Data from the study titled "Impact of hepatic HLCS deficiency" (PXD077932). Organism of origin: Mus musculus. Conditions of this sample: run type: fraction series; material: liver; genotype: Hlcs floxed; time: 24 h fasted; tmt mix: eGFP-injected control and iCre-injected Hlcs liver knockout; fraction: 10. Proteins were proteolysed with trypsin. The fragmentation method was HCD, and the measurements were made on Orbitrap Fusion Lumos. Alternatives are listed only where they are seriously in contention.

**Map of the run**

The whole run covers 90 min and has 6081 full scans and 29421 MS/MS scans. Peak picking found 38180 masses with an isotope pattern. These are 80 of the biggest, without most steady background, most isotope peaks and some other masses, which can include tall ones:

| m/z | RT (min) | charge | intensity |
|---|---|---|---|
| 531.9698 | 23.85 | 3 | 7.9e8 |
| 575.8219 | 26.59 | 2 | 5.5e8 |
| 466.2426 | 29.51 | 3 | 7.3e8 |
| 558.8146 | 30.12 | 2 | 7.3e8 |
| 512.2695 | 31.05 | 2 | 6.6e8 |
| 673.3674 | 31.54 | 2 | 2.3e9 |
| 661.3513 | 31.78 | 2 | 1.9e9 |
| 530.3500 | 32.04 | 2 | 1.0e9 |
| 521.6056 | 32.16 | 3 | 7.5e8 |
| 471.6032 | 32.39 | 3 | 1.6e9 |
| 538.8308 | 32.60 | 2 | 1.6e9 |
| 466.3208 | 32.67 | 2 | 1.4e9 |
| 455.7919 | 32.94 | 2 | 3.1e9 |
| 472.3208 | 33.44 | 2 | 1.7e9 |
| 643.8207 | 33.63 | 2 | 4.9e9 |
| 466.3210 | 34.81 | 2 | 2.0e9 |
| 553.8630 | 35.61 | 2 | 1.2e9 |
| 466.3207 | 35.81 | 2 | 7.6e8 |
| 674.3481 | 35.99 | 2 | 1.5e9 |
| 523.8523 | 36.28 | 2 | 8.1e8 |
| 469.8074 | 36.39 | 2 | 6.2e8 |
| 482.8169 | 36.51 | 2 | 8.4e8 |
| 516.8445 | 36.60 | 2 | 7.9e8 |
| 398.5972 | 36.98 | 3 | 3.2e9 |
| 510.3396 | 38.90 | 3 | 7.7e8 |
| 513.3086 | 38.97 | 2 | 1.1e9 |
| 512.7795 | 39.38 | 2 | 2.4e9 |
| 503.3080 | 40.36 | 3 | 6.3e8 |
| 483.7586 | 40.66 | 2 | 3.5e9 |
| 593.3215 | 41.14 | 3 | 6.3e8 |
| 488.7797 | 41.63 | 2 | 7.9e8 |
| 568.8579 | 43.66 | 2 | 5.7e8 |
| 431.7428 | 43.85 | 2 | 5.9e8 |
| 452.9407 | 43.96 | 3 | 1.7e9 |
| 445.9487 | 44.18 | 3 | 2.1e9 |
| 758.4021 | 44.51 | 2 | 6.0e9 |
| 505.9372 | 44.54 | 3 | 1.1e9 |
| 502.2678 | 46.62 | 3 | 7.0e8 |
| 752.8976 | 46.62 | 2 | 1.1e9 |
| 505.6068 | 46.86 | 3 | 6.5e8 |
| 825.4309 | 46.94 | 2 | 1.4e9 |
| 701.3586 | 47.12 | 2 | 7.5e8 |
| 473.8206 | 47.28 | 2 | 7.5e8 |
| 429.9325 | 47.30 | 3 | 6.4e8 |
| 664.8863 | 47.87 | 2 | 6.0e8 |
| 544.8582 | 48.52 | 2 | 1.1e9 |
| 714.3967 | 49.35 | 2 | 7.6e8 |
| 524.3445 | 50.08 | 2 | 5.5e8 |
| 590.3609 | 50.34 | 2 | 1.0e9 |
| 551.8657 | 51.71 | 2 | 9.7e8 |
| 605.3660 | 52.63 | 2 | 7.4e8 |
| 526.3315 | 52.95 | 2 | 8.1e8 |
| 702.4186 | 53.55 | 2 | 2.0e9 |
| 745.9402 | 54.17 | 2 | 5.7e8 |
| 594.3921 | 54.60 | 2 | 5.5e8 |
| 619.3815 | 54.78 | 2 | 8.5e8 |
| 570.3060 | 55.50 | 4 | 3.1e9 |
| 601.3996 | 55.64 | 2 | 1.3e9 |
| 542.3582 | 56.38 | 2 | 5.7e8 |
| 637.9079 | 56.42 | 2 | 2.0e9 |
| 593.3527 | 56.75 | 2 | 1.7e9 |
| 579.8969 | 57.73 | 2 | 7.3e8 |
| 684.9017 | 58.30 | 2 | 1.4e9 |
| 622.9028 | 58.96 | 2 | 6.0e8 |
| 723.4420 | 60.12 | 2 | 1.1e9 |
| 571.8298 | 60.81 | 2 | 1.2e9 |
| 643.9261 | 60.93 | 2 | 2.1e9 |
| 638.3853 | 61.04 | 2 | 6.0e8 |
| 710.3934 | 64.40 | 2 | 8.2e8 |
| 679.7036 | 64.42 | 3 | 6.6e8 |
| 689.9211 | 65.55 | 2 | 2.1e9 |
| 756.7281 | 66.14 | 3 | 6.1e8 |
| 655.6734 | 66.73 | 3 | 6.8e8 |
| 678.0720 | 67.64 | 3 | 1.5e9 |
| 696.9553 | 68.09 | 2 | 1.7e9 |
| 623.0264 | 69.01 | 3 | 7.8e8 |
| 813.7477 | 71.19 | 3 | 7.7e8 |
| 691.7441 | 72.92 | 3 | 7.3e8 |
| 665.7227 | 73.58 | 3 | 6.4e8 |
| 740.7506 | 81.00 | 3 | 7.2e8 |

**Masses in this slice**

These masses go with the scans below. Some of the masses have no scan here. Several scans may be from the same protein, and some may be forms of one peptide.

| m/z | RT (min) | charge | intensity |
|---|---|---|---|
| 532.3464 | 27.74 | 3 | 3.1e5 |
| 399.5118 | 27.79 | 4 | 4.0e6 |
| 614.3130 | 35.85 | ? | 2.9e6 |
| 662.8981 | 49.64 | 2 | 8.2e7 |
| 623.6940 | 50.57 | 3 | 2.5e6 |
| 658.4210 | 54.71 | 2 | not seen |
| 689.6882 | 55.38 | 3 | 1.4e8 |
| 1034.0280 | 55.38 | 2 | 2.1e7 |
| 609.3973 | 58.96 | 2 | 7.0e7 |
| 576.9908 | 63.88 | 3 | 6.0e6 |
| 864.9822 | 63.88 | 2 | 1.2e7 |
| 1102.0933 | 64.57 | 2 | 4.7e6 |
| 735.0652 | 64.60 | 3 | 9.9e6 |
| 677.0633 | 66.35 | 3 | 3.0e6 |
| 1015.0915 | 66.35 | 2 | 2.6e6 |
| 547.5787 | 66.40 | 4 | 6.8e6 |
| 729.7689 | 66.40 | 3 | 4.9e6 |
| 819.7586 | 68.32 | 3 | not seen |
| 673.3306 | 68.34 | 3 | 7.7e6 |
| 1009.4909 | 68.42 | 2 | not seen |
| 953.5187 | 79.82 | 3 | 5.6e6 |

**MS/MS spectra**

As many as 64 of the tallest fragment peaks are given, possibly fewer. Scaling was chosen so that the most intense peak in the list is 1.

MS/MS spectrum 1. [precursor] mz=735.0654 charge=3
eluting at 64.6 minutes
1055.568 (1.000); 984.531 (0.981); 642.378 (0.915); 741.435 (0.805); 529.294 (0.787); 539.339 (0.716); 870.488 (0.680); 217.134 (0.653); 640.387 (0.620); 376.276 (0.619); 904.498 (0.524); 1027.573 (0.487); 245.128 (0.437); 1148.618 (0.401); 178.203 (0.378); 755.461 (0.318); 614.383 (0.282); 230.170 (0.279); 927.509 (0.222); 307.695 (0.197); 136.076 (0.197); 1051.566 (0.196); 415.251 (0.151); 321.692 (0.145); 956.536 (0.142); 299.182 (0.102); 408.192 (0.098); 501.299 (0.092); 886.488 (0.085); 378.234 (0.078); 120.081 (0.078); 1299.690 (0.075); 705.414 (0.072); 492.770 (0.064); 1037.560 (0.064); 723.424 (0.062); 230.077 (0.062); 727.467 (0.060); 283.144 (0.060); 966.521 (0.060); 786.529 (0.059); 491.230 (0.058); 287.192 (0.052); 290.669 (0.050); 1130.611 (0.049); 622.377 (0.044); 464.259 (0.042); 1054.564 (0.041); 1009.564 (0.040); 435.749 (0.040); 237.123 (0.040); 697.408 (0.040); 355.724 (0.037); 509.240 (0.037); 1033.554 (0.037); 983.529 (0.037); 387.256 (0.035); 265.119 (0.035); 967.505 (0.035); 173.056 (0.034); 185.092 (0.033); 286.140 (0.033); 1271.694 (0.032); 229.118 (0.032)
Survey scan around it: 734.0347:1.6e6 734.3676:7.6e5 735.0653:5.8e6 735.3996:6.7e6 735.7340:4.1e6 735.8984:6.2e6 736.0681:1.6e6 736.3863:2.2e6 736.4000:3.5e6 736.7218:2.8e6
Interpretation: [TMT6plex]-GQNILDGGAPFYTTYK[TMT6plex]
P(correct): 0.99
Alternatives: n/a
From: Alpha-methylacyl-CoA racemase (Amacr, O09174)
Marked peaks: b9 (1055.568), b8 (984.531), b4 (642.378), y4 (741.435), b3 (529.294), y2 (539.339), b6 (870.488), internal PF-CO (217.134), y3 (640.387), y1 (376.276), y5 (904.498), a9 (1027.573), internal PF (245.128), y7 (1148.618), b5 (755.461), a4 (614.383), intact tag (230.170), b7 (927.509), imm. Y (136.076), y6 (1051.566), b2 (415.251), a8 (956.536), internal PFY (408.192), a3 (501.299), y5-H2O (886.488), imm. F (120.081), b11 (1299.690), b9-H2O (1037.560), y4-H2O (723.424), internal DGG (230.077), a5 (727.467), b8-H2O (966.521), b1 (287.192), y7-H2O (1130.611), y3-H2O (622.377), internal YT-CO (237.123), internal PFYT (509.240), y6-H2O (1033.554), a2 (387.256), internal YT (265.119), b8-NH3 (967.505), internal DG (173.056), internal LDG (286.140), a11 (1271.694), internal LD (229.118)

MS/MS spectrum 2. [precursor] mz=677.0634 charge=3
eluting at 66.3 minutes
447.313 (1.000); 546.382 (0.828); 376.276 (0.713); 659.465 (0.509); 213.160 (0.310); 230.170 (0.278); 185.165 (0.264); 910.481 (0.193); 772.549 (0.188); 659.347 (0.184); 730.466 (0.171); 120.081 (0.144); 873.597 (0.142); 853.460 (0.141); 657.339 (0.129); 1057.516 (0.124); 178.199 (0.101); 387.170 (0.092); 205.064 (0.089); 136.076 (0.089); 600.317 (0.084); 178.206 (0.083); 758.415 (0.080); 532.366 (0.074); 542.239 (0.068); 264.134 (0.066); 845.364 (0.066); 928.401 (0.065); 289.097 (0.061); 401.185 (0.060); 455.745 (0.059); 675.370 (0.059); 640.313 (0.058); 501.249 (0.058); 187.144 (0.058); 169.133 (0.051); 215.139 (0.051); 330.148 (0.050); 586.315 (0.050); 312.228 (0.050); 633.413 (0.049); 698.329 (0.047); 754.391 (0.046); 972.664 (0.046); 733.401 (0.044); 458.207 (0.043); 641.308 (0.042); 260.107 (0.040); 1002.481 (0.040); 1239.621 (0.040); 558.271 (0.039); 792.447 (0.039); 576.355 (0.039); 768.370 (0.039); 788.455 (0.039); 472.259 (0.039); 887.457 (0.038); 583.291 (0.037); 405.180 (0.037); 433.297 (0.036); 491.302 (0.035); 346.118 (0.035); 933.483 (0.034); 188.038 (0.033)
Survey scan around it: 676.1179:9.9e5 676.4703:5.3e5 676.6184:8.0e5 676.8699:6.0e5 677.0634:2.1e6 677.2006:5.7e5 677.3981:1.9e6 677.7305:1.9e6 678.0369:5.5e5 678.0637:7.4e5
Interpretation: VLVC[Carbamidomethyl]GAGPVGM[Oxidation]VTLLVAK[TMT6plex]
P(correct): 0.99
Alternatives: n/a
From: Sorbitol dehydrogenase (Sord, Q64442)
Marked peaks: y2 (447.313), y3 (546.382), y1 (376.276), y4 (659.465), b2 (213.160), intact tag (230.170), a2 (185.165), b10 (910.481), y5 (772.549), y6 (873.597), b9 (853.460), b7 (657.339), b11 (1057.516), internal GM[Oxidation] (205.064), b6 (600.317), internal C[Carbamidomethyl]GA (289.097), internal PVGM[Oxidation] (401.185), internal TL-CO (187.144), internal TL (215.139), b3 (312.228), b8 (754.391), y7 (972.664), internal VC[Carbamidomethyl] (260.107), b13-H2O (1239.621), b4 (472.259), internal GM[Oxidation]VT (405.180), internal C[Carbamidomethyl]GAG (346.118)

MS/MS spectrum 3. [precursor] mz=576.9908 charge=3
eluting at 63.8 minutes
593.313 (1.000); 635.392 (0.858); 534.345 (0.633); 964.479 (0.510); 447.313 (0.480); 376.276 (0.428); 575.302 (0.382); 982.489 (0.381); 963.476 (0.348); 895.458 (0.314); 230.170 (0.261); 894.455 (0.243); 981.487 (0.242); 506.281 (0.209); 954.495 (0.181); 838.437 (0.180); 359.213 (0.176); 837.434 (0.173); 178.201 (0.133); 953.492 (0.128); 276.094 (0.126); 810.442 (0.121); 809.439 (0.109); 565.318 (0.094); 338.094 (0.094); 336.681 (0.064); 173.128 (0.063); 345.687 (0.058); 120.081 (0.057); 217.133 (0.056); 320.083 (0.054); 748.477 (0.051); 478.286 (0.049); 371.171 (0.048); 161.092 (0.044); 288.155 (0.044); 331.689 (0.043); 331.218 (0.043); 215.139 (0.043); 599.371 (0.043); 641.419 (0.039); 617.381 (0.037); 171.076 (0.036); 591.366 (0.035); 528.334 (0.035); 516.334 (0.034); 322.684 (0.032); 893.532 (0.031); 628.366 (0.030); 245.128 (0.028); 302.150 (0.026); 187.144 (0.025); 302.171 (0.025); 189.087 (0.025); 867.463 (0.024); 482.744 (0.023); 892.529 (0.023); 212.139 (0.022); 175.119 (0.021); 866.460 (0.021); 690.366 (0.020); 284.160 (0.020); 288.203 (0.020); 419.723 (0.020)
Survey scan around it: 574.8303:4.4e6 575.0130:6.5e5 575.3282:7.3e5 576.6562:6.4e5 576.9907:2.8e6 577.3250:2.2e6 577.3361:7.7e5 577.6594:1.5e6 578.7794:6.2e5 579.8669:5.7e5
Interpretation: [TMT6plex]-EFSPFGSITSAK[TMT6plex]
P(correct): 0.99
Alternatives: n/a
From: Polyadenylate-binding protein (Pabpc4, Q6PHQ9)
Marked peaks: b3 (593.313), y4 (635.392), y3 (534.345), y2 (447.313), y1 (376.276), b3-H2O (575.302), b7-H2O (963.476), intact tag (230.170), b6 (894.455), b7 (981.487), b2 (506.281), b5 M+1 (838.437), b1 (359.213), b5 (837.434), a7 (953.492), a5 (809.439), a3 (565.318), imm. F (120.081), internal PF-CO (217.133), y5 (748.477), a2 (478.286), internal TS-CO (161.092), a1 (331.218), internal IT (215.139), y4-H2O (617.381), internal TS-H2O (171.076), y3-H2O (516.334), internal PF (245.128), internal PFG (302.150), internal IT-CO (187.144), internal SIT (302.171), internal TS (189.087), y7 (892.529), a6 (866.460), b4 (690.366), internal SIT-H2O (284.160)

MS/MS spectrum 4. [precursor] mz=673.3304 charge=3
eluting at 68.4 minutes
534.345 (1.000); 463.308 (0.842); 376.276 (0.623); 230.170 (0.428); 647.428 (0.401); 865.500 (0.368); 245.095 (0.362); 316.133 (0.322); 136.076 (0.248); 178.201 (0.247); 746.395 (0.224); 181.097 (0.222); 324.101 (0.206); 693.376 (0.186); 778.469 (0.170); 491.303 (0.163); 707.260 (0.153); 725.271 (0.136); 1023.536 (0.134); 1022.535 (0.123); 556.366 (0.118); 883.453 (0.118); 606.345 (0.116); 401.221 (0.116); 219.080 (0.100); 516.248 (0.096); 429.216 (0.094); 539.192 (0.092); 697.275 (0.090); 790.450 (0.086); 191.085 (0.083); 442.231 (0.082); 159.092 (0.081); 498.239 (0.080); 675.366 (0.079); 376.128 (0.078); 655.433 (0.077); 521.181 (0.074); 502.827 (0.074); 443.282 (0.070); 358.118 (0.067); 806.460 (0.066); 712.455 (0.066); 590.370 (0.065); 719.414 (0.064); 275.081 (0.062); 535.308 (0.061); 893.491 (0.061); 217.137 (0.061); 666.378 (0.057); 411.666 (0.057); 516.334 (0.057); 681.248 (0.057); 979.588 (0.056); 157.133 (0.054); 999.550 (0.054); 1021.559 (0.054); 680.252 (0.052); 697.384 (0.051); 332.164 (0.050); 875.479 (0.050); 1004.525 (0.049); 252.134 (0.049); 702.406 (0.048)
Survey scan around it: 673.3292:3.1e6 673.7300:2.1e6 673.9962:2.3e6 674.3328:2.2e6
Interpretation: YC[Carbamidomethyl]NTWPM[Oxidation]AISMLASK[TMT6plex]
P(correct): 0.98
Alternatives: n/a
From: Sorbitol dehydrogenase (Sord, Q64442)
Marked peaks: y3 (534.345), y2 (463.308), y1 (376.276), intact tag (230.170), y4 (647.428), y6 (865.500), internal PM[Oxidation] (245.095), internal PM[Oxidation]A (316.133), imm. Y (136.076), b2 (324.101), y5 (778.469), b5-H2O (707.260), b5 (725.271), internal M[Oxidation]A (219.080), internal PM[Oxidation]AIS (516.248), internal PM[Oxidation]AI (429.216), b4 (539.192), a5 (697.275), internal M[Oxidation]A-CO (191.085), imm. W (159.092), internal C[Carbamidomethyl]NT (376.128), b4-H2O (521.181), internal C[Carbamidomethyl]NT-H2O (358.118), internal C[Carbamidomethyl]N (275.081), y3-H2O (516.334), internal M[Oxidation]AI (332.164)

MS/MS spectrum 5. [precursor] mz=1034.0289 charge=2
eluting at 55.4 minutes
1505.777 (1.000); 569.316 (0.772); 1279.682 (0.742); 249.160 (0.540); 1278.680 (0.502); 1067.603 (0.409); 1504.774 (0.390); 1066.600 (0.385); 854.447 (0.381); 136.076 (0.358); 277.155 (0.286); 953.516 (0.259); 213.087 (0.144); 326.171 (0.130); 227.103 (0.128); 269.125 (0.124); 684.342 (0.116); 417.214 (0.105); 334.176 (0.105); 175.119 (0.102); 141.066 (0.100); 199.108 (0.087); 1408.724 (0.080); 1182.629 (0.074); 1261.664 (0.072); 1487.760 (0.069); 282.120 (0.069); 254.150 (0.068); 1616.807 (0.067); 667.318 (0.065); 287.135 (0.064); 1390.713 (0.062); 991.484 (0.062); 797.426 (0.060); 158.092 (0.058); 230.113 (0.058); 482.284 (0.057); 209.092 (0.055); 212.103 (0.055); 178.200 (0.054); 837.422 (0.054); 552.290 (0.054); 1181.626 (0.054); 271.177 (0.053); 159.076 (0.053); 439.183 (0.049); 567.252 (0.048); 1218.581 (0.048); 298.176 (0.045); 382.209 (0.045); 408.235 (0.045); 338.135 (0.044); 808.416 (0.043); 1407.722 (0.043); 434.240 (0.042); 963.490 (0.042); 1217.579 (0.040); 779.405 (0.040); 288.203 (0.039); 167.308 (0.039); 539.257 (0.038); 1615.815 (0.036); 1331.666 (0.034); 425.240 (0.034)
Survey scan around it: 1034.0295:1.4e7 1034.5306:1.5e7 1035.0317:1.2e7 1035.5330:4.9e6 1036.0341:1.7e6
Interpretation: YLGTQPEPDIVGLDSGHIR
P(correct): 0.99
Alternatives: n/a
From: Thiosulfate sulfurtransferase (Tst, P52196)
Marked peaks: y5 (569.316), y12 M+1 (1279.682), a2 (249.160), y12 (1278.680), y10 M+1 (1067.603), y14 (1504.774), y10 (1066.600), y8 (854.447), imm. Y (136.076), b2 (277.155), y9 (953.516), internal PD (213.087), internal PDI (326.171), internal PE (227.103), internal GTQ-H2O (269.125), y6 (684.342), b4-H2O (417.214), b3 (334.176), y1 (175.119), internal GT-H2O (141.066), internal PE-CO (199.108), y11 M+1 (1182.629), y12-NH3 (1261.664), y14-NH3 (1487.760), internal SGH (282.120), y15-NH3 M+1 (1616.807), y6-NH3 (667.318), internal GTQ (287.135), y7 (797.426), y1-NH3 (158.092), internal TQ (230.113), y4 (482.284), internal PE-H2O (209.092), internal TQ-H2O (212.103), y8-NH3 (837.422), y5-NH3 (552.290), y11 (1181.626), y2-NH3 (271.177), internal GT (159.076), internal PEPD (439.183), y3-NH3 (408.235), y13 (1407.722), y2 (288.203), y15-NH3 (1615.815), internal PDIV (425.240)

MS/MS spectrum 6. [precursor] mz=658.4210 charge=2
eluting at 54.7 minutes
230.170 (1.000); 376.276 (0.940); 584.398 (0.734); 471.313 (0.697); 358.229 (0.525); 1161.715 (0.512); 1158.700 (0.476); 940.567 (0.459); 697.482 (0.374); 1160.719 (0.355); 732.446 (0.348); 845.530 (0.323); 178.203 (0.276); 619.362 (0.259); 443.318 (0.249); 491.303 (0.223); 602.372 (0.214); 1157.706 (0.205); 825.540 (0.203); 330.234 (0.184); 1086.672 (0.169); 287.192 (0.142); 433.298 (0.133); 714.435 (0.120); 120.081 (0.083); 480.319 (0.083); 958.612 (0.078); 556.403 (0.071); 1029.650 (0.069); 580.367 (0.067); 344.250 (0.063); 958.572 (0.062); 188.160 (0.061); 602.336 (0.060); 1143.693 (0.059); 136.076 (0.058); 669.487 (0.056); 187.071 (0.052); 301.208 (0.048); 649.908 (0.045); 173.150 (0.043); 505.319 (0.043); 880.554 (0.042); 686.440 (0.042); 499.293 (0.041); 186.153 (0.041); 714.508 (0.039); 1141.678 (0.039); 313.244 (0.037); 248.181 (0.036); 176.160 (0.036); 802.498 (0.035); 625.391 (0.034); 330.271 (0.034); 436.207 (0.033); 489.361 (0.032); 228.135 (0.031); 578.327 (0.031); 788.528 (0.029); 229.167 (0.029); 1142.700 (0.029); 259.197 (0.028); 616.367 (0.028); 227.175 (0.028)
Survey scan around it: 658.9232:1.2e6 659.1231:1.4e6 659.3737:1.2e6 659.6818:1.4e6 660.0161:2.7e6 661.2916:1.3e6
Interpretation: [TMT6plex]-GAILLQDK[TMT6plex]
P(correct): 0.99
Alternatives: n/a
From: ER degradation-enhancing alpha-mannosidase-like protein 2 (Edem2, Q8BJT9)
Marked peaks: intact tag (230.170), y1 (376.276), b4 (584.398), b3 (471.313), b2 (358.229), b7 (940.567), b5 (697.482), y4 (732.446), y5 (845.530), y3 (619.362), a3 (443.318), y2 (491.303), b6 (825.540), a2 (330.234), b1 (287.192), y4-H2O (714.435), y6 (958.612), a4 (556.403), y7 (1029.650), y3-NH3 (602.336), a5 (669.487), precursor-NH3 2+ (649.908), a1 (259.197), internal IL (227.175)

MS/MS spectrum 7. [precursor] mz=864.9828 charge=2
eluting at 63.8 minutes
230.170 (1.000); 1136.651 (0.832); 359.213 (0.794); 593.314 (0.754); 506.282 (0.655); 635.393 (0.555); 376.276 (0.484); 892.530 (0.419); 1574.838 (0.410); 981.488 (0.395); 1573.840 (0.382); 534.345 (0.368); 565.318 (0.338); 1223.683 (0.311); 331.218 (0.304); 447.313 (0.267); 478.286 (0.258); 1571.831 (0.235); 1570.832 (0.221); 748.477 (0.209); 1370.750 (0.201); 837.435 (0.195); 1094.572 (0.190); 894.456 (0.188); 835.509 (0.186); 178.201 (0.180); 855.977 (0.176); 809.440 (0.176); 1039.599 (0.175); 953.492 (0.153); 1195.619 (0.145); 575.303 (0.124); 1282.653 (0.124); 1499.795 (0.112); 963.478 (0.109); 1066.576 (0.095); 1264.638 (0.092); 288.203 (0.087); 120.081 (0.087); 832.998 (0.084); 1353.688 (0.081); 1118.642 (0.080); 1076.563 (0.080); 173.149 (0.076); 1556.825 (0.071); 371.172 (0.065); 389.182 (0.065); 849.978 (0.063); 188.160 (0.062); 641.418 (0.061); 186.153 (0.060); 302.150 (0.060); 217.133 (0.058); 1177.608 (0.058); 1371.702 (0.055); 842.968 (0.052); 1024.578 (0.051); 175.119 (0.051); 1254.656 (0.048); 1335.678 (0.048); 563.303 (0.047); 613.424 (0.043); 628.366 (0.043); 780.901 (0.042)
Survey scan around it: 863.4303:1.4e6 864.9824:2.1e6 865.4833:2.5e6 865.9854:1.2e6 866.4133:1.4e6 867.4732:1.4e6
Same neutral mass as scan 3, in a different charge state and at about the same time. Shared peaks include scan 3's b6, b7, y1, y2, y3, y4, y5 and y7.
Interpretation: [TMT6plex]-EFSPFGSITSAK[TMT6plex]
P(correct): 0.99
Alternatives: n/a
From: Polyadenylate-binding protein (Pabpc4, Q6PHQ9)
Marked peaks: intact tag (230.170), y9 (1136.651), b1 (359.213), b3 (593.314), b2 (506.282), y4 (635.393), y1 (376.276), y7 (892.530), b7 (981.488), y3 (534.345), a3 (565.318), y10 (1223.683), a1 (331.218), y2 (447.313), a2 (478.286), y5 (748.477), y11 (1370.750), b5 (837.435), b8 (1094.572), b6 (894.456), y6 (835.509), precursor-H2O 2+ (855.977), a5 (809.440), y8 (1039.599), a7 (953.492), b9 (1195.619), b3-H2O (575.303), b10 (1282.653), b7-H2O (963.478), a8 (1066.576), b10-H2O (1264.638), imm. F (120.081), b11 (1353.688), y9-H2O (1118.642), b8-H2O (1076.563), internal SPFG (389.182), internal PFG (302.150), b9-H2O (1177.608), a10 (1254.656), b11-H2O (1335.678)

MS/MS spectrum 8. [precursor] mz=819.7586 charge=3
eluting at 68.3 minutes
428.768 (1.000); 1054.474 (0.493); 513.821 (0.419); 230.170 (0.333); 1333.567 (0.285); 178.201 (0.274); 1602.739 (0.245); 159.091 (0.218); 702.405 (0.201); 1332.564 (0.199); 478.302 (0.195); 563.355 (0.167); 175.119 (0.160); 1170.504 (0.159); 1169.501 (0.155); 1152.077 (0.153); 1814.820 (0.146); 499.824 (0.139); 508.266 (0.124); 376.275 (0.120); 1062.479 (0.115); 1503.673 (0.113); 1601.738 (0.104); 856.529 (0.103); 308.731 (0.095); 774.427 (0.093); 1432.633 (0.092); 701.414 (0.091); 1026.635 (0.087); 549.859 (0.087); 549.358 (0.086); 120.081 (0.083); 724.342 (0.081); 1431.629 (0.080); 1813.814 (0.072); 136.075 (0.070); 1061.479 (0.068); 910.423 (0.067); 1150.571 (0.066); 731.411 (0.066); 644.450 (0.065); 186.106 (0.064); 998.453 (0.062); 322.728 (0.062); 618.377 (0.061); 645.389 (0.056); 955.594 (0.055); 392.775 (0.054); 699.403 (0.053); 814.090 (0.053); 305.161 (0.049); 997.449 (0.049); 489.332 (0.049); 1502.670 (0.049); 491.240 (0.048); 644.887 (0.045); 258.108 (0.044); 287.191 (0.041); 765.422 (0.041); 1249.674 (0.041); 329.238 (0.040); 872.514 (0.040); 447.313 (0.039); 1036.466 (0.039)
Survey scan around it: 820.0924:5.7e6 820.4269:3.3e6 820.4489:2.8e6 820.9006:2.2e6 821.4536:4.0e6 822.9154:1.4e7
Interpretation: [TMT6plex]-GK[TMT6plex]PDVAVYDGSWSEWFR
P(correct): 0.99
Alternatives: n/a
From: Thiosulfate sulfurtransferase (Tst, P52196)
Marked peaks: b4 2+ (428.768), y8 (1054.474), b6 2+ (513.821), intact tag (230.170), y10 M+1 (1333.567), imm. W (159.091), b9 2+ (702.405), y10 (1332.564), b5 2+ (478.302), b7 2+ (563.355), y1 (175.119), y9 M+1 (1170.504), y9 (1169.501), y15 M+1 (1814.820), y3 (508.266), y13 (1601.738), b4 (856.529), b11 2+ (774.427), y11 M+1 (1432.633), b6 (1026.635), imm. F (120.081), y5 (724.342), y11 (1431.629), y15 (1813.814), imm. Y (136.075), y6 (910.423), b2 (644.450), b2 2+ (322.728), b8 2+ M+1 (645.389), b5 (955.594), precursor-NH3 3+ (814.090), y2-NH3 (305.161), y7 (997.449), y12 (1502.670), y3-NH3 (491.240), b8 2+ (644.887), b1 (287.191), b11-H2O 2+ (765.422), y8-H2O (1036.466)

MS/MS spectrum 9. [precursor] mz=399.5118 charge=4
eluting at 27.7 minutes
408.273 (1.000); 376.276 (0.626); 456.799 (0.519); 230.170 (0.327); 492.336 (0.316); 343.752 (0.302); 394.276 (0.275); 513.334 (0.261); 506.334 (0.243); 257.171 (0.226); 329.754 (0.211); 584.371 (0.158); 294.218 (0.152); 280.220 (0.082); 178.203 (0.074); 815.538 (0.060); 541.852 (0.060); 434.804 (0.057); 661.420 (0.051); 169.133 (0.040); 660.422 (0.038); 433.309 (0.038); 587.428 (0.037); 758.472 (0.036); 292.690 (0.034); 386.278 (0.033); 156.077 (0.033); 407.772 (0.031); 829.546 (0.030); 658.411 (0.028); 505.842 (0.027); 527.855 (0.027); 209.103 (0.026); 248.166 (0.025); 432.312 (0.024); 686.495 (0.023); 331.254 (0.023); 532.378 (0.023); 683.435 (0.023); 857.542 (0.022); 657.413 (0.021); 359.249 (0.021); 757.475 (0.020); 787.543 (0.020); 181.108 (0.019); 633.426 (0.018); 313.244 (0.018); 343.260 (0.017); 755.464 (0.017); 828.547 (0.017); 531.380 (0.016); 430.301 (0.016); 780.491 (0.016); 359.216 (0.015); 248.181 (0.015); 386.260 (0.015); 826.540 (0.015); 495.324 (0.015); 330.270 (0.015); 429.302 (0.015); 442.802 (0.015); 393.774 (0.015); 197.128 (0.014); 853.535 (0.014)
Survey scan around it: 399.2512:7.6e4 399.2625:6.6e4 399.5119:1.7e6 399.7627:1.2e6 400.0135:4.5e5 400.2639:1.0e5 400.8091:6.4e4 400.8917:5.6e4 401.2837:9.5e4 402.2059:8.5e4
Interpretation: [TMT6plex]-K[TMT6plex]VEPVAHK[TMT6plex]
P(correct): 0.99
Alternatives: n/a
From: Band 4.1-like protein 2 (Epb41l2, O70318)
Marked peaks: b3 2+ (408.273), y1 (376.276), b4 2+ (456.799), intact tag (230.170), b2 2+ (343.752), y2 (513.334), b5 2+ (506.334), y2 2+ (257.171), y3 (584.371), b1 2+ (294.218), b3 (815.538), b6 2+ (541.852), internal PV-CO (169.133), b1 (587.428), y3 2+ (292.690), internal AH (209.103), b2 (686.495), y4 (683.435), y1-NH3 (359.249), a3 (787.543), internal AH-CO (181.108), y5 (780.491), y2-H2O (495.324), internal PV (197.128)

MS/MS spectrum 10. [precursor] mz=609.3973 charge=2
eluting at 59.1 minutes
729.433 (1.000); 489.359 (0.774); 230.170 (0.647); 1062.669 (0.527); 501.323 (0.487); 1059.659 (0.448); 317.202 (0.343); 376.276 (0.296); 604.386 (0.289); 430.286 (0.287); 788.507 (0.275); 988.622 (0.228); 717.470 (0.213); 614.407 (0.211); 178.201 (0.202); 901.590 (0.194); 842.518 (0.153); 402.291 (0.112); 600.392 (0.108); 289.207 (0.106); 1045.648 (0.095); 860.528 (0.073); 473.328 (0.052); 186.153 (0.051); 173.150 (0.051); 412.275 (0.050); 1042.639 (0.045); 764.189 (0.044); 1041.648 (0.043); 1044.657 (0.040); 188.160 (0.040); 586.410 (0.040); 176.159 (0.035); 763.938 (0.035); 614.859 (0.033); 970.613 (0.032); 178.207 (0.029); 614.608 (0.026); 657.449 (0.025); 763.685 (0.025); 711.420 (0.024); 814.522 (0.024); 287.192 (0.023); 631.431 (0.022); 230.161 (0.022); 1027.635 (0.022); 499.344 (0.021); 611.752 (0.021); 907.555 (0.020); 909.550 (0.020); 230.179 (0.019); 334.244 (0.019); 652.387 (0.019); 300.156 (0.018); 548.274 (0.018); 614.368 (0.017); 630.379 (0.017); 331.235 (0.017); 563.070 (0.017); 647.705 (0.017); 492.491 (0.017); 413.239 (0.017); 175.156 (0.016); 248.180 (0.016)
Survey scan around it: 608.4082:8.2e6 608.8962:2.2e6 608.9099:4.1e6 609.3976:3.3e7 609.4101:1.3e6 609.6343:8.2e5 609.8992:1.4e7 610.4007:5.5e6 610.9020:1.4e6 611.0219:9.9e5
Interpretation: [TMT6plex]-SLALDLK[TMT6plex]
P(correct): 0.99
Alternatives: n/a
From: Alpha-methylacyl-CoA racemase (Amacr, O09174) (or a close relative)
Marked peaks: b5 (729.433), y2 (489.359), intact tag (230.170), b3 (501.323), b1 (317.202), y1 (376.276), y3 (604.386), b2 (430.286), y5 (788.507), y4 (717.470), b4 (614.407), y6 (901.590), b6 (842.518), a2 (402.291), precursor-H2O 2+ (600.392), a1 (289.207), a3 (473.328), b2-H2O (412.275), a4 (586.410), b5-H2O (711.420), a6 (814.522), internal ALD (300.156), internal LALD (413.239)

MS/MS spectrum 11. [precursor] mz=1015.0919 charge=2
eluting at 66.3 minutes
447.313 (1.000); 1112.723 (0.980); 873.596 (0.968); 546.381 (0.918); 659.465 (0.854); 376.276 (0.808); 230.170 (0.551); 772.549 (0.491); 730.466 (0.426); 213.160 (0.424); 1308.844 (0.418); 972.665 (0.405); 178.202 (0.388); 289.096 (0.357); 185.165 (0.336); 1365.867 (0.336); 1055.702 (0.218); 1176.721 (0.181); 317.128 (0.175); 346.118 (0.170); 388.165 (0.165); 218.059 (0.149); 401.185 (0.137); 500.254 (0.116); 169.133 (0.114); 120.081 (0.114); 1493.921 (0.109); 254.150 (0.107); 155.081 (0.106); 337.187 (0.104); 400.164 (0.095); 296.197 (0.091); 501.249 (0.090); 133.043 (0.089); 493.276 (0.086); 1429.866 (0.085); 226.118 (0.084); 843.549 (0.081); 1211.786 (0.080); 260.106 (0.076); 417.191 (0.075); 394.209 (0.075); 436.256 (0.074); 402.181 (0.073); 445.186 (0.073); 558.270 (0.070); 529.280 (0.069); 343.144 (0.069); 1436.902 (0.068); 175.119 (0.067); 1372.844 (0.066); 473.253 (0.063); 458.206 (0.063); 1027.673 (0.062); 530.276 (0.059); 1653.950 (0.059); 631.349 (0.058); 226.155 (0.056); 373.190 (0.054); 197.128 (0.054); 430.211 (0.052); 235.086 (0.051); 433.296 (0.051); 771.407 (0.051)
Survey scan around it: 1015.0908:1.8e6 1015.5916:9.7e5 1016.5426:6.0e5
The same neutral mass as scan 2, in a different charge state and at about the same time. Recurring here: scan 2's b2, y1, y2, y3, y4, y5, y6 and y7.
Interpretation: VLVC[Carbamidomethyl]GAGPVGM[Oxidation]VTLLVAK[TMT6plex]
P(correct): 0.99
Alternatives: n/a
From: Sorbitol dehydrogenase (Sord, Q64442)
Marked peaks: y2 (447.313), y9-CH4SO (1112.723), y6 (873.596), y3 (546.381), y4 (659.465), y1 (376.276), intact tag (230.170), y5 (772.549), b2 (213.160), y11-CH4SO (1308.844), y7 (972.665), internal C[Carbamidomethyl]GA (289.096), a2 (185.165), y12-CH4SO (1365.867), y8-CH4SO (1055.702), y9 (1176.721), internal VC[Carbamidomethyl]G (317.128), internal C[Carbamidomethyl]GAG (346.118), internal VC[Carbamidomethyl]GA (388.165), internal C[Carbamidomethyl]G (218.059), internal PVGM[Oxidation] (401.185), internal PVGM[Oxidation]V (500.254), internal PV-CO (169.133), y14-CH4SO (1493.921), internal GPV (254.150), internal GP (155.081), imm. C(cam) (133.043), y12 (1429.866), internal AGP (226.118), y10-CH4SO (1211.786), internal VC[Carbamidomethyl] (260.106), b5 (529.280), y13-CH4SO (1436.902), y11 (1372.844), y15-CH4SO (1653.950), internal LVC[Carbamidomethyl] (373.190), internal PV (197.128), internal LVC[Carbamidomethyl]G (430.211)

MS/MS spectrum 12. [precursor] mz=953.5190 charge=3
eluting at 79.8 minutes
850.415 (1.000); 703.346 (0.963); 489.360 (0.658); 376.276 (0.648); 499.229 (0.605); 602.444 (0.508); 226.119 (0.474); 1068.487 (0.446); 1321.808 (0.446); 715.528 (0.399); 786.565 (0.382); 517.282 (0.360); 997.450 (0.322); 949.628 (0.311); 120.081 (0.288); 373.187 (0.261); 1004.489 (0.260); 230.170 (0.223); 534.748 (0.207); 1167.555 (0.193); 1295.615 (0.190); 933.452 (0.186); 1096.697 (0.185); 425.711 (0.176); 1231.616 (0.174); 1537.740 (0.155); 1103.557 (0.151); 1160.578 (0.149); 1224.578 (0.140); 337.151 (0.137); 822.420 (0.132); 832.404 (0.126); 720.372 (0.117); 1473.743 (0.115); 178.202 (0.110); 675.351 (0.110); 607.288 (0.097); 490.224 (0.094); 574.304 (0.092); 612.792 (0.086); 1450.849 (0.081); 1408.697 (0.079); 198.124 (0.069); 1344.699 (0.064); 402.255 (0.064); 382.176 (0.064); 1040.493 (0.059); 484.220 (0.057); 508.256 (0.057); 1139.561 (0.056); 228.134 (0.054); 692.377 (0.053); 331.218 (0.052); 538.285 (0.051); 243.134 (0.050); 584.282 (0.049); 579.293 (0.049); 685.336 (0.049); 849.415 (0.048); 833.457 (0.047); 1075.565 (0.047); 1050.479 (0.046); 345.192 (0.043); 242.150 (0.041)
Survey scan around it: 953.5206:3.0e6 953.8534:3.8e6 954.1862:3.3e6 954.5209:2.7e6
Interpretation: [TMT6plex]-TADGEFM[Oxidation]AVGAIEPQFYALLLK[TMT6plex]
P(correct): 0.99
Alternatives: n/a
From: Alpha-methylacyl-CoA racemase (Amacr, O09174)
Marked peaks: b6 (850.415), b5 (703.346), y2 (489.360), y1 (376.276), y3 (602.444), internal PQ (226.119), b8 (1068.487), y9 (1321.808), y4 (715.528), y5 (786.565), b3 (517.282), b7 (997.450), y6 (949.628), imm. F (120.081), internal PQF (373.187), b8-CH4SO (1004.489), intact tag (230.170), b9 (1167.555), b11 (1295.615), b7-CH4SO (933.452), y7 (1096.697), b11-CH4SO (1231.616), b13 (1537.740), b9-CH4SO (1103.557), b10-CH4SO (1160.578), b10 (1224.578), a6 (822.420), b6-H2O (832.404), internal PQFYAL (720.372), b13-CH4SO (1473.743), a5 (675.351), internal PQFYA (607.288), b4 (574.304), y10 (1450.849), b12 (1408.697), internal PQ-CO (198.124), b12-CH4SO (1344.699), b2 (402.255), internal FYA (382.176), a8 (1040.493), a9 (1139.561), internal AVG (228.134), b1 (331.218), internal IE (243.134), b5-H2O (685.336), b8-H2O (1050.479), internal GAI (242.150)

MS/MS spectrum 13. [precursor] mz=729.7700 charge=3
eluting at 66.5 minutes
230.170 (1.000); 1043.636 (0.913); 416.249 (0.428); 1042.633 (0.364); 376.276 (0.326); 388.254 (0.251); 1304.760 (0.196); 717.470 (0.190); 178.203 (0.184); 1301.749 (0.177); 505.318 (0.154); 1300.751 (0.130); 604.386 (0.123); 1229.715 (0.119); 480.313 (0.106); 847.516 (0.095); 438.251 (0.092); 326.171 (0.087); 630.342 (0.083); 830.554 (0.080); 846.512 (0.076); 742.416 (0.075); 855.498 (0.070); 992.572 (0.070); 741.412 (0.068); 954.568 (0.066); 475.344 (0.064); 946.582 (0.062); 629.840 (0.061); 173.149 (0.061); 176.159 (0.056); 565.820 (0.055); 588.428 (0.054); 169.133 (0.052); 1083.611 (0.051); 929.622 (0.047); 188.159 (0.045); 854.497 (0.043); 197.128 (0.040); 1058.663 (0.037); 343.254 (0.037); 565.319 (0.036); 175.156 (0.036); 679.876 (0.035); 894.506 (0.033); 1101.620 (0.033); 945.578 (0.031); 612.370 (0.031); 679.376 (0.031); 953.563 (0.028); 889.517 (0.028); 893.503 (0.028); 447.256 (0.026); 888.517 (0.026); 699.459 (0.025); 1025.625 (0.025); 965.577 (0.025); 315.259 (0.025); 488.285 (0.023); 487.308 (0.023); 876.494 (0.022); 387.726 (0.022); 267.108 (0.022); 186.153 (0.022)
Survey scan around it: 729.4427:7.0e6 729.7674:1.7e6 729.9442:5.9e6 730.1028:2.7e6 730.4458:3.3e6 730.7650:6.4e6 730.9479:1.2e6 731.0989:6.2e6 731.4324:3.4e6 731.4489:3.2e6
Interpretation: [TMT6plex]-IHPSQTVHEVLELVK[TMT6plex]
P(correct): 0.99
Alternatives: n/a
From: N-fatty-acyl-amino acid synthase/hydrolase PM20D1 (Pm20d1, Q8C165)
Marked peaks: intact tag (230.170), y1 (376.276), y4 (717.470), b2 (480.313), b6-H2O 2+ (438.251), b9 2+ M+1 (630.342), y5 (830.554), b7 (992.572), y2 (475.344), b9 2+ (629.840), y3 (588.428), y6 (929.622), y13 2+ (854.497), y7 (1058.663), b1 (343.254), b8 2+ (565.319), b10 2+ M+1 (679.876), b10 2+ (679.376), b6 (893.503), b6 2+ (447.256), y4-H2O (699.459), a1 (315.259), b5-H2O 2+ (387.726)

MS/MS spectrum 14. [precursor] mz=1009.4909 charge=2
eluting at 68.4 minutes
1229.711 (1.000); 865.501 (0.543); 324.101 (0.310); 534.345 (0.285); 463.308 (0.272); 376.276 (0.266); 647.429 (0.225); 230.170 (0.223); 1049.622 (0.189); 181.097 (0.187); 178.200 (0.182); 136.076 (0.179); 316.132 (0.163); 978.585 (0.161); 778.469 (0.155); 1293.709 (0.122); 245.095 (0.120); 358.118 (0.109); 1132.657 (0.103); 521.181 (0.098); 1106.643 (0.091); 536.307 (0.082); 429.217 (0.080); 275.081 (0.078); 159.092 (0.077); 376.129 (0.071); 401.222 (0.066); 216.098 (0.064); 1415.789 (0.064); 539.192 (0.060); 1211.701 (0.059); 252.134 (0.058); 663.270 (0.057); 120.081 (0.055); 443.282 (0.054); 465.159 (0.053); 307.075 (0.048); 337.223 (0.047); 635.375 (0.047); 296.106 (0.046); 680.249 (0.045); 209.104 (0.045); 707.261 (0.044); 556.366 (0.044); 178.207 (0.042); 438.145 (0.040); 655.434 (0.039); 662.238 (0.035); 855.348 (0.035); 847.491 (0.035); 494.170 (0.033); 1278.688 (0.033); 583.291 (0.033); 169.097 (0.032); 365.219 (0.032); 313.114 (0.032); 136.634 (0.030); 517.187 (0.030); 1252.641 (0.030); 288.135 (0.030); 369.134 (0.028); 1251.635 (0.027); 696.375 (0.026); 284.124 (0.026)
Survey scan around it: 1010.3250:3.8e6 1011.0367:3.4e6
Same neutral mass as scan 4, at another charge and at about the same time. The peaks in common include scan 4's b2, b4, y1, y2, y3, y4, y5 and y6.
Interpretation: YC[Carbamidomethyl]NTWPM[Oxidation]AISMLASK[TMT6plex]
P(correct): 0.95
Alternatives: n/a
From: Sorbitol dehydrogenase (Sord, Q64442)
Marked peaks: y10-CH4SO (1229.711), y6 (865.501), b2 (324.101), y3 (534.345), y2 (463.308), y1 (376.276), y4 (647.429), intact tag (230.170), y8 (1049.622), imm. Y (136.076), internal PM[Oxidation]A (316.132), y7 (978.585), y5 (778.469), y10 (1293.709), internal PM[Oxidation] (245.095), internal C[Carbamidomethyl]NT-H2O (358.118), y9-CH4SO (1132.657), b4-H2O (521.181), internal PM[Oxidation]AI (429.217), internal C[Carbamidomethyl]N (275.081), imm. W (159.092), internal C[Carbamidomethyl]NT (376.129), internal NT (216.098), y11-CH4SO (1415.789), b4 (539.192), a2 (296.106), b5-H2O (707.261), b3 (438.145), y6-H2O (847.491), internal TW (288.135)

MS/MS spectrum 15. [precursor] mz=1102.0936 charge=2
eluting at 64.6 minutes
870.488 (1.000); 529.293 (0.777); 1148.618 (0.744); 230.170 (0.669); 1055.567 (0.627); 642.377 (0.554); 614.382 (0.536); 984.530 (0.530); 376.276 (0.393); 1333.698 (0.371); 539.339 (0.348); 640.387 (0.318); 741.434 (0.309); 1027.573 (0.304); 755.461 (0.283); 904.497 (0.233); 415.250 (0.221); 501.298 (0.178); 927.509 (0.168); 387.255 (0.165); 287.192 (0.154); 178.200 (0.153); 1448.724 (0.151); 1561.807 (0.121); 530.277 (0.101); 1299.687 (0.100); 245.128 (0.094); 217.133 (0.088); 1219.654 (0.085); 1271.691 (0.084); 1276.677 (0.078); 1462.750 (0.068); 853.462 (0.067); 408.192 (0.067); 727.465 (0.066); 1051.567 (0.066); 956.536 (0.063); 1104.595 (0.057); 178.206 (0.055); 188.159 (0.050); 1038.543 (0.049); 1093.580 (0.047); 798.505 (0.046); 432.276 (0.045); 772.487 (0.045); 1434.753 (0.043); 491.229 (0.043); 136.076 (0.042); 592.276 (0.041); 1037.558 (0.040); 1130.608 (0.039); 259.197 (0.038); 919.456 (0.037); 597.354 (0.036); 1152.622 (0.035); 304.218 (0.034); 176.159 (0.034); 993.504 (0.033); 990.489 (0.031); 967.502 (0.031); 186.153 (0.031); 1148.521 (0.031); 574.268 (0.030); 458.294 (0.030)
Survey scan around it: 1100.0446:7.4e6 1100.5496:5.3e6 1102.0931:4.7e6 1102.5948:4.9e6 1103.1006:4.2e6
Same neutral mass as scan 1, in a different charge state and at about the same time. The peaks in common include scan 1's b11, y1, y2, y3, y4, y5, y6 and y7.
Interpretation: [TMT6plex]-GQNILDGGAPFYTTYK[TMT6plex]
P(correct): 0.99
Alternatives: n/a
From: Alpha-methylacyl-CoA racemase (Amacr, O09174)
Marked peaks: b6 (870.488), b3 (529.293), y7 (1148.618), intact tag (230.170), b9 (1055.567), b4 (642.377), a4 (614.382), b8 (984.530), y1 (376.276), y10 (1333.698), y2 (539.339), y3 (640.387), y4 (741.434), a9 (1027.573), b5 (755.461), y5 (904.497), b2 (415.250), a3 (501.298), b7 (927.509), a2 (387.255), b1 (287.192), y11 (1448.724), y12 (1561.807), b11 (1299.687), internal PF (245.128), internal PF-CO (217.133), y8 (1219.654), a11 (1271.691), y9 (1276.677), b12 (1462.750), b6-NH3 (853.462), internal PFY (408.192), a5 (727.465), y6 (1051.567), a8 (956.536), b9-NH3 (1038.543), precursor-NH3 2+ (1093.580), a12 (1434.753), imm. Y (136.076), b9-H2O (1037.558), y7-H2O (1130.608), a1 (259.197), b10 (1152.622), b8-NH3 (967.502)

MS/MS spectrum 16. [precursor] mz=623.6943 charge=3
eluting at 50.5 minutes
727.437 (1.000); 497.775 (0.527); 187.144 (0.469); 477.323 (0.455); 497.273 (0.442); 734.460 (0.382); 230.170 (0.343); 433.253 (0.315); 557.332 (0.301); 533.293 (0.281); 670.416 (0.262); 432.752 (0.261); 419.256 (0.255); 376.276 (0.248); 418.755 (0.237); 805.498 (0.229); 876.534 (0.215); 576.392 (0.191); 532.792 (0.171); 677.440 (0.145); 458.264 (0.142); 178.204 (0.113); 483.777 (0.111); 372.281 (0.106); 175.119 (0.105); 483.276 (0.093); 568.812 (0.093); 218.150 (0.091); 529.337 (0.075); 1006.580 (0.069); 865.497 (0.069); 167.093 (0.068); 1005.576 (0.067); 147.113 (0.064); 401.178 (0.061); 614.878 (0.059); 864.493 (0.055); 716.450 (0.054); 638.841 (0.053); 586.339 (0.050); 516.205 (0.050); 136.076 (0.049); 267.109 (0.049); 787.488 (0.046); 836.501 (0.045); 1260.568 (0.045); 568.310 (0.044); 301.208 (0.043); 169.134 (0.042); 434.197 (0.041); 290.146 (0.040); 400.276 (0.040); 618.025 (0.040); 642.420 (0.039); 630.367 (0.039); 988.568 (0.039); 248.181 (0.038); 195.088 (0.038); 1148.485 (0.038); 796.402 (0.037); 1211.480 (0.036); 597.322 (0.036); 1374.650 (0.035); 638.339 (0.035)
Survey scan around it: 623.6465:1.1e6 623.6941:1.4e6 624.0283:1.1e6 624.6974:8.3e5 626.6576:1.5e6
Interpretation: [TMT6plex]-PMVLGHEAAGTVTK[TMT6plex]
P(correct): 0.99
Alternatives: n/a
From: Sorbitol dehydrogenase (Sord, Q64442)
Marked peaks: b5 (727.437), b7 2+ M+1 (497.775), y2 (477.323), b7 2+ (497.273), y5 (734.460), intact tag (230.170), b3 (557.332), b4 (670.416), b6 2+ (432.752), y1 (376.276), y6 (805.498), y7 (876.534), y3 (576.392), b8 2+ (532.792), y4 (677.440), b2 (458.264), a3 (529.337), y8 M+1 (1006.580), internal GH-CO (167.093), y8 (1005.576), b6 (864.493), y5-H2O (716.450), b11-H2O 2+ M+1 (638.841), internal HE (267.109), y6-H2O (787.488), a6 (836.501), b9 2+ (568.310), a4 (642.420), internal GH (195.088), b11-H2O 2+ (638.339)

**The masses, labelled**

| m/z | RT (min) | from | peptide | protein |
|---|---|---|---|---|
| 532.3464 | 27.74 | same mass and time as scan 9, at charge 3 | [TMT6plex]-K[TMT6plex]VEPVAHK[TMT6plex] | Epb41l2 |
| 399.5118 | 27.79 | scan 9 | [TMT6plex]-K[TMT6plex]VEPVAHK[TMT6plex] | Epb41l2 |
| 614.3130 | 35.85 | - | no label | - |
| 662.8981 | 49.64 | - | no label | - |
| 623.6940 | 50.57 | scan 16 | [TMT6plex]-PMVLGHEAAGTVTK[TMT6plex] | Sord |
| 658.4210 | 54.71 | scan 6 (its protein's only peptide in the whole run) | [TMT6plex]-GAILLQDK[TMT6plex] | Edem2 (rests on one peptide) |
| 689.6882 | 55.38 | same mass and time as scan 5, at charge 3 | YLGTQPEPDIVGLDSGHIR | Tst |
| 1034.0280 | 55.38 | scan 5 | YLGTQPEPDIVGLDSGHIR | Tst |
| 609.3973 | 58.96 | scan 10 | [TMT6plex]-SLALDLK[TMT6plex] | Amacr (or a close relative) |
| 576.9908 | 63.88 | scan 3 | [TMT6plex]-EFSPFGSITSAK[TMT6plex] | Pabpc4 |
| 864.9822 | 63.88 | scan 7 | [TMT6plex]-EFSPFGSITSAK[TMT6plex] | Pabpc4 |
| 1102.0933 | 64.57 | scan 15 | [TMT6plex]-GQNILDGGAPFYTTYK[TMT6plex] | Amacr |
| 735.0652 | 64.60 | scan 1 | [TMT6plex]-GQNILDGGAPFYTTYK[TMT6plex] | Amacr |
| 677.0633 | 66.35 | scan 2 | VLVC[Carbamidomethyl]GAGPVGM[Oxidation]VTLLVAK[TMT6plex] | Sord |
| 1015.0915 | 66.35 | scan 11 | VLVC[Carbamidomethyl]GAGPVGM[Oxidation]VTLLVAK[TMT6plex] | Sord |
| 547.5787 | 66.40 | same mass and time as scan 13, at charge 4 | [TMT6plex]-IHPSQTVHEVLELVK[TMT6plex] | Pm20d1 |
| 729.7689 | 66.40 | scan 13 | [TMT6plex]-IHPSQTVHEVLELVK[TMT6plex] | Pm20d1 |
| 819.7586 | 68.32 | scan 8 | [TMT6plex]-GK[TMT6plex]PDVAVYDGSWSEWFR | Tst |
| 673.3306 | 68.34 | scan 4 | YC[Carbamidomethyl]NTWPM[Oxidation]AISMLASK[TMT6plex] | Sord |
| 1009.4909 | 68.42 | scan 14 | YC[Carbamidomethyl]NTWPM[Oxidation]AISMLASK[TMT6plex] | Sord |
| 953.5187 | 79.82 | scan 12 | [TMT6plex]-TADGEFM[Oxidation]AVGAIEPQFYALLLK[TMT6plex] | Amacr |

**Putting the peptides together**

- Scans 1, 10, 12 and 15: 3 peptides of Alpha-methylacyl-CoA racemase (Amacr, O09174). These scans cover residues 51-57 and 208-245 of its 381 residues. 1 of the peptides could also come from a close relative.
- Scans 2, 4, 11, 14 and 16: 3 peptides of Sorbitol dehydrogenase (Sord, Q64442). These scans cover residues 65-78, 176-193 and 300-314 of its 357 residues.
- Scans 5 and 8: 2 peptides of Thiosulfate sulfurtransferase (Tst, P52196). These scans cover residues 188-206 and 265-281 of its 297 residues.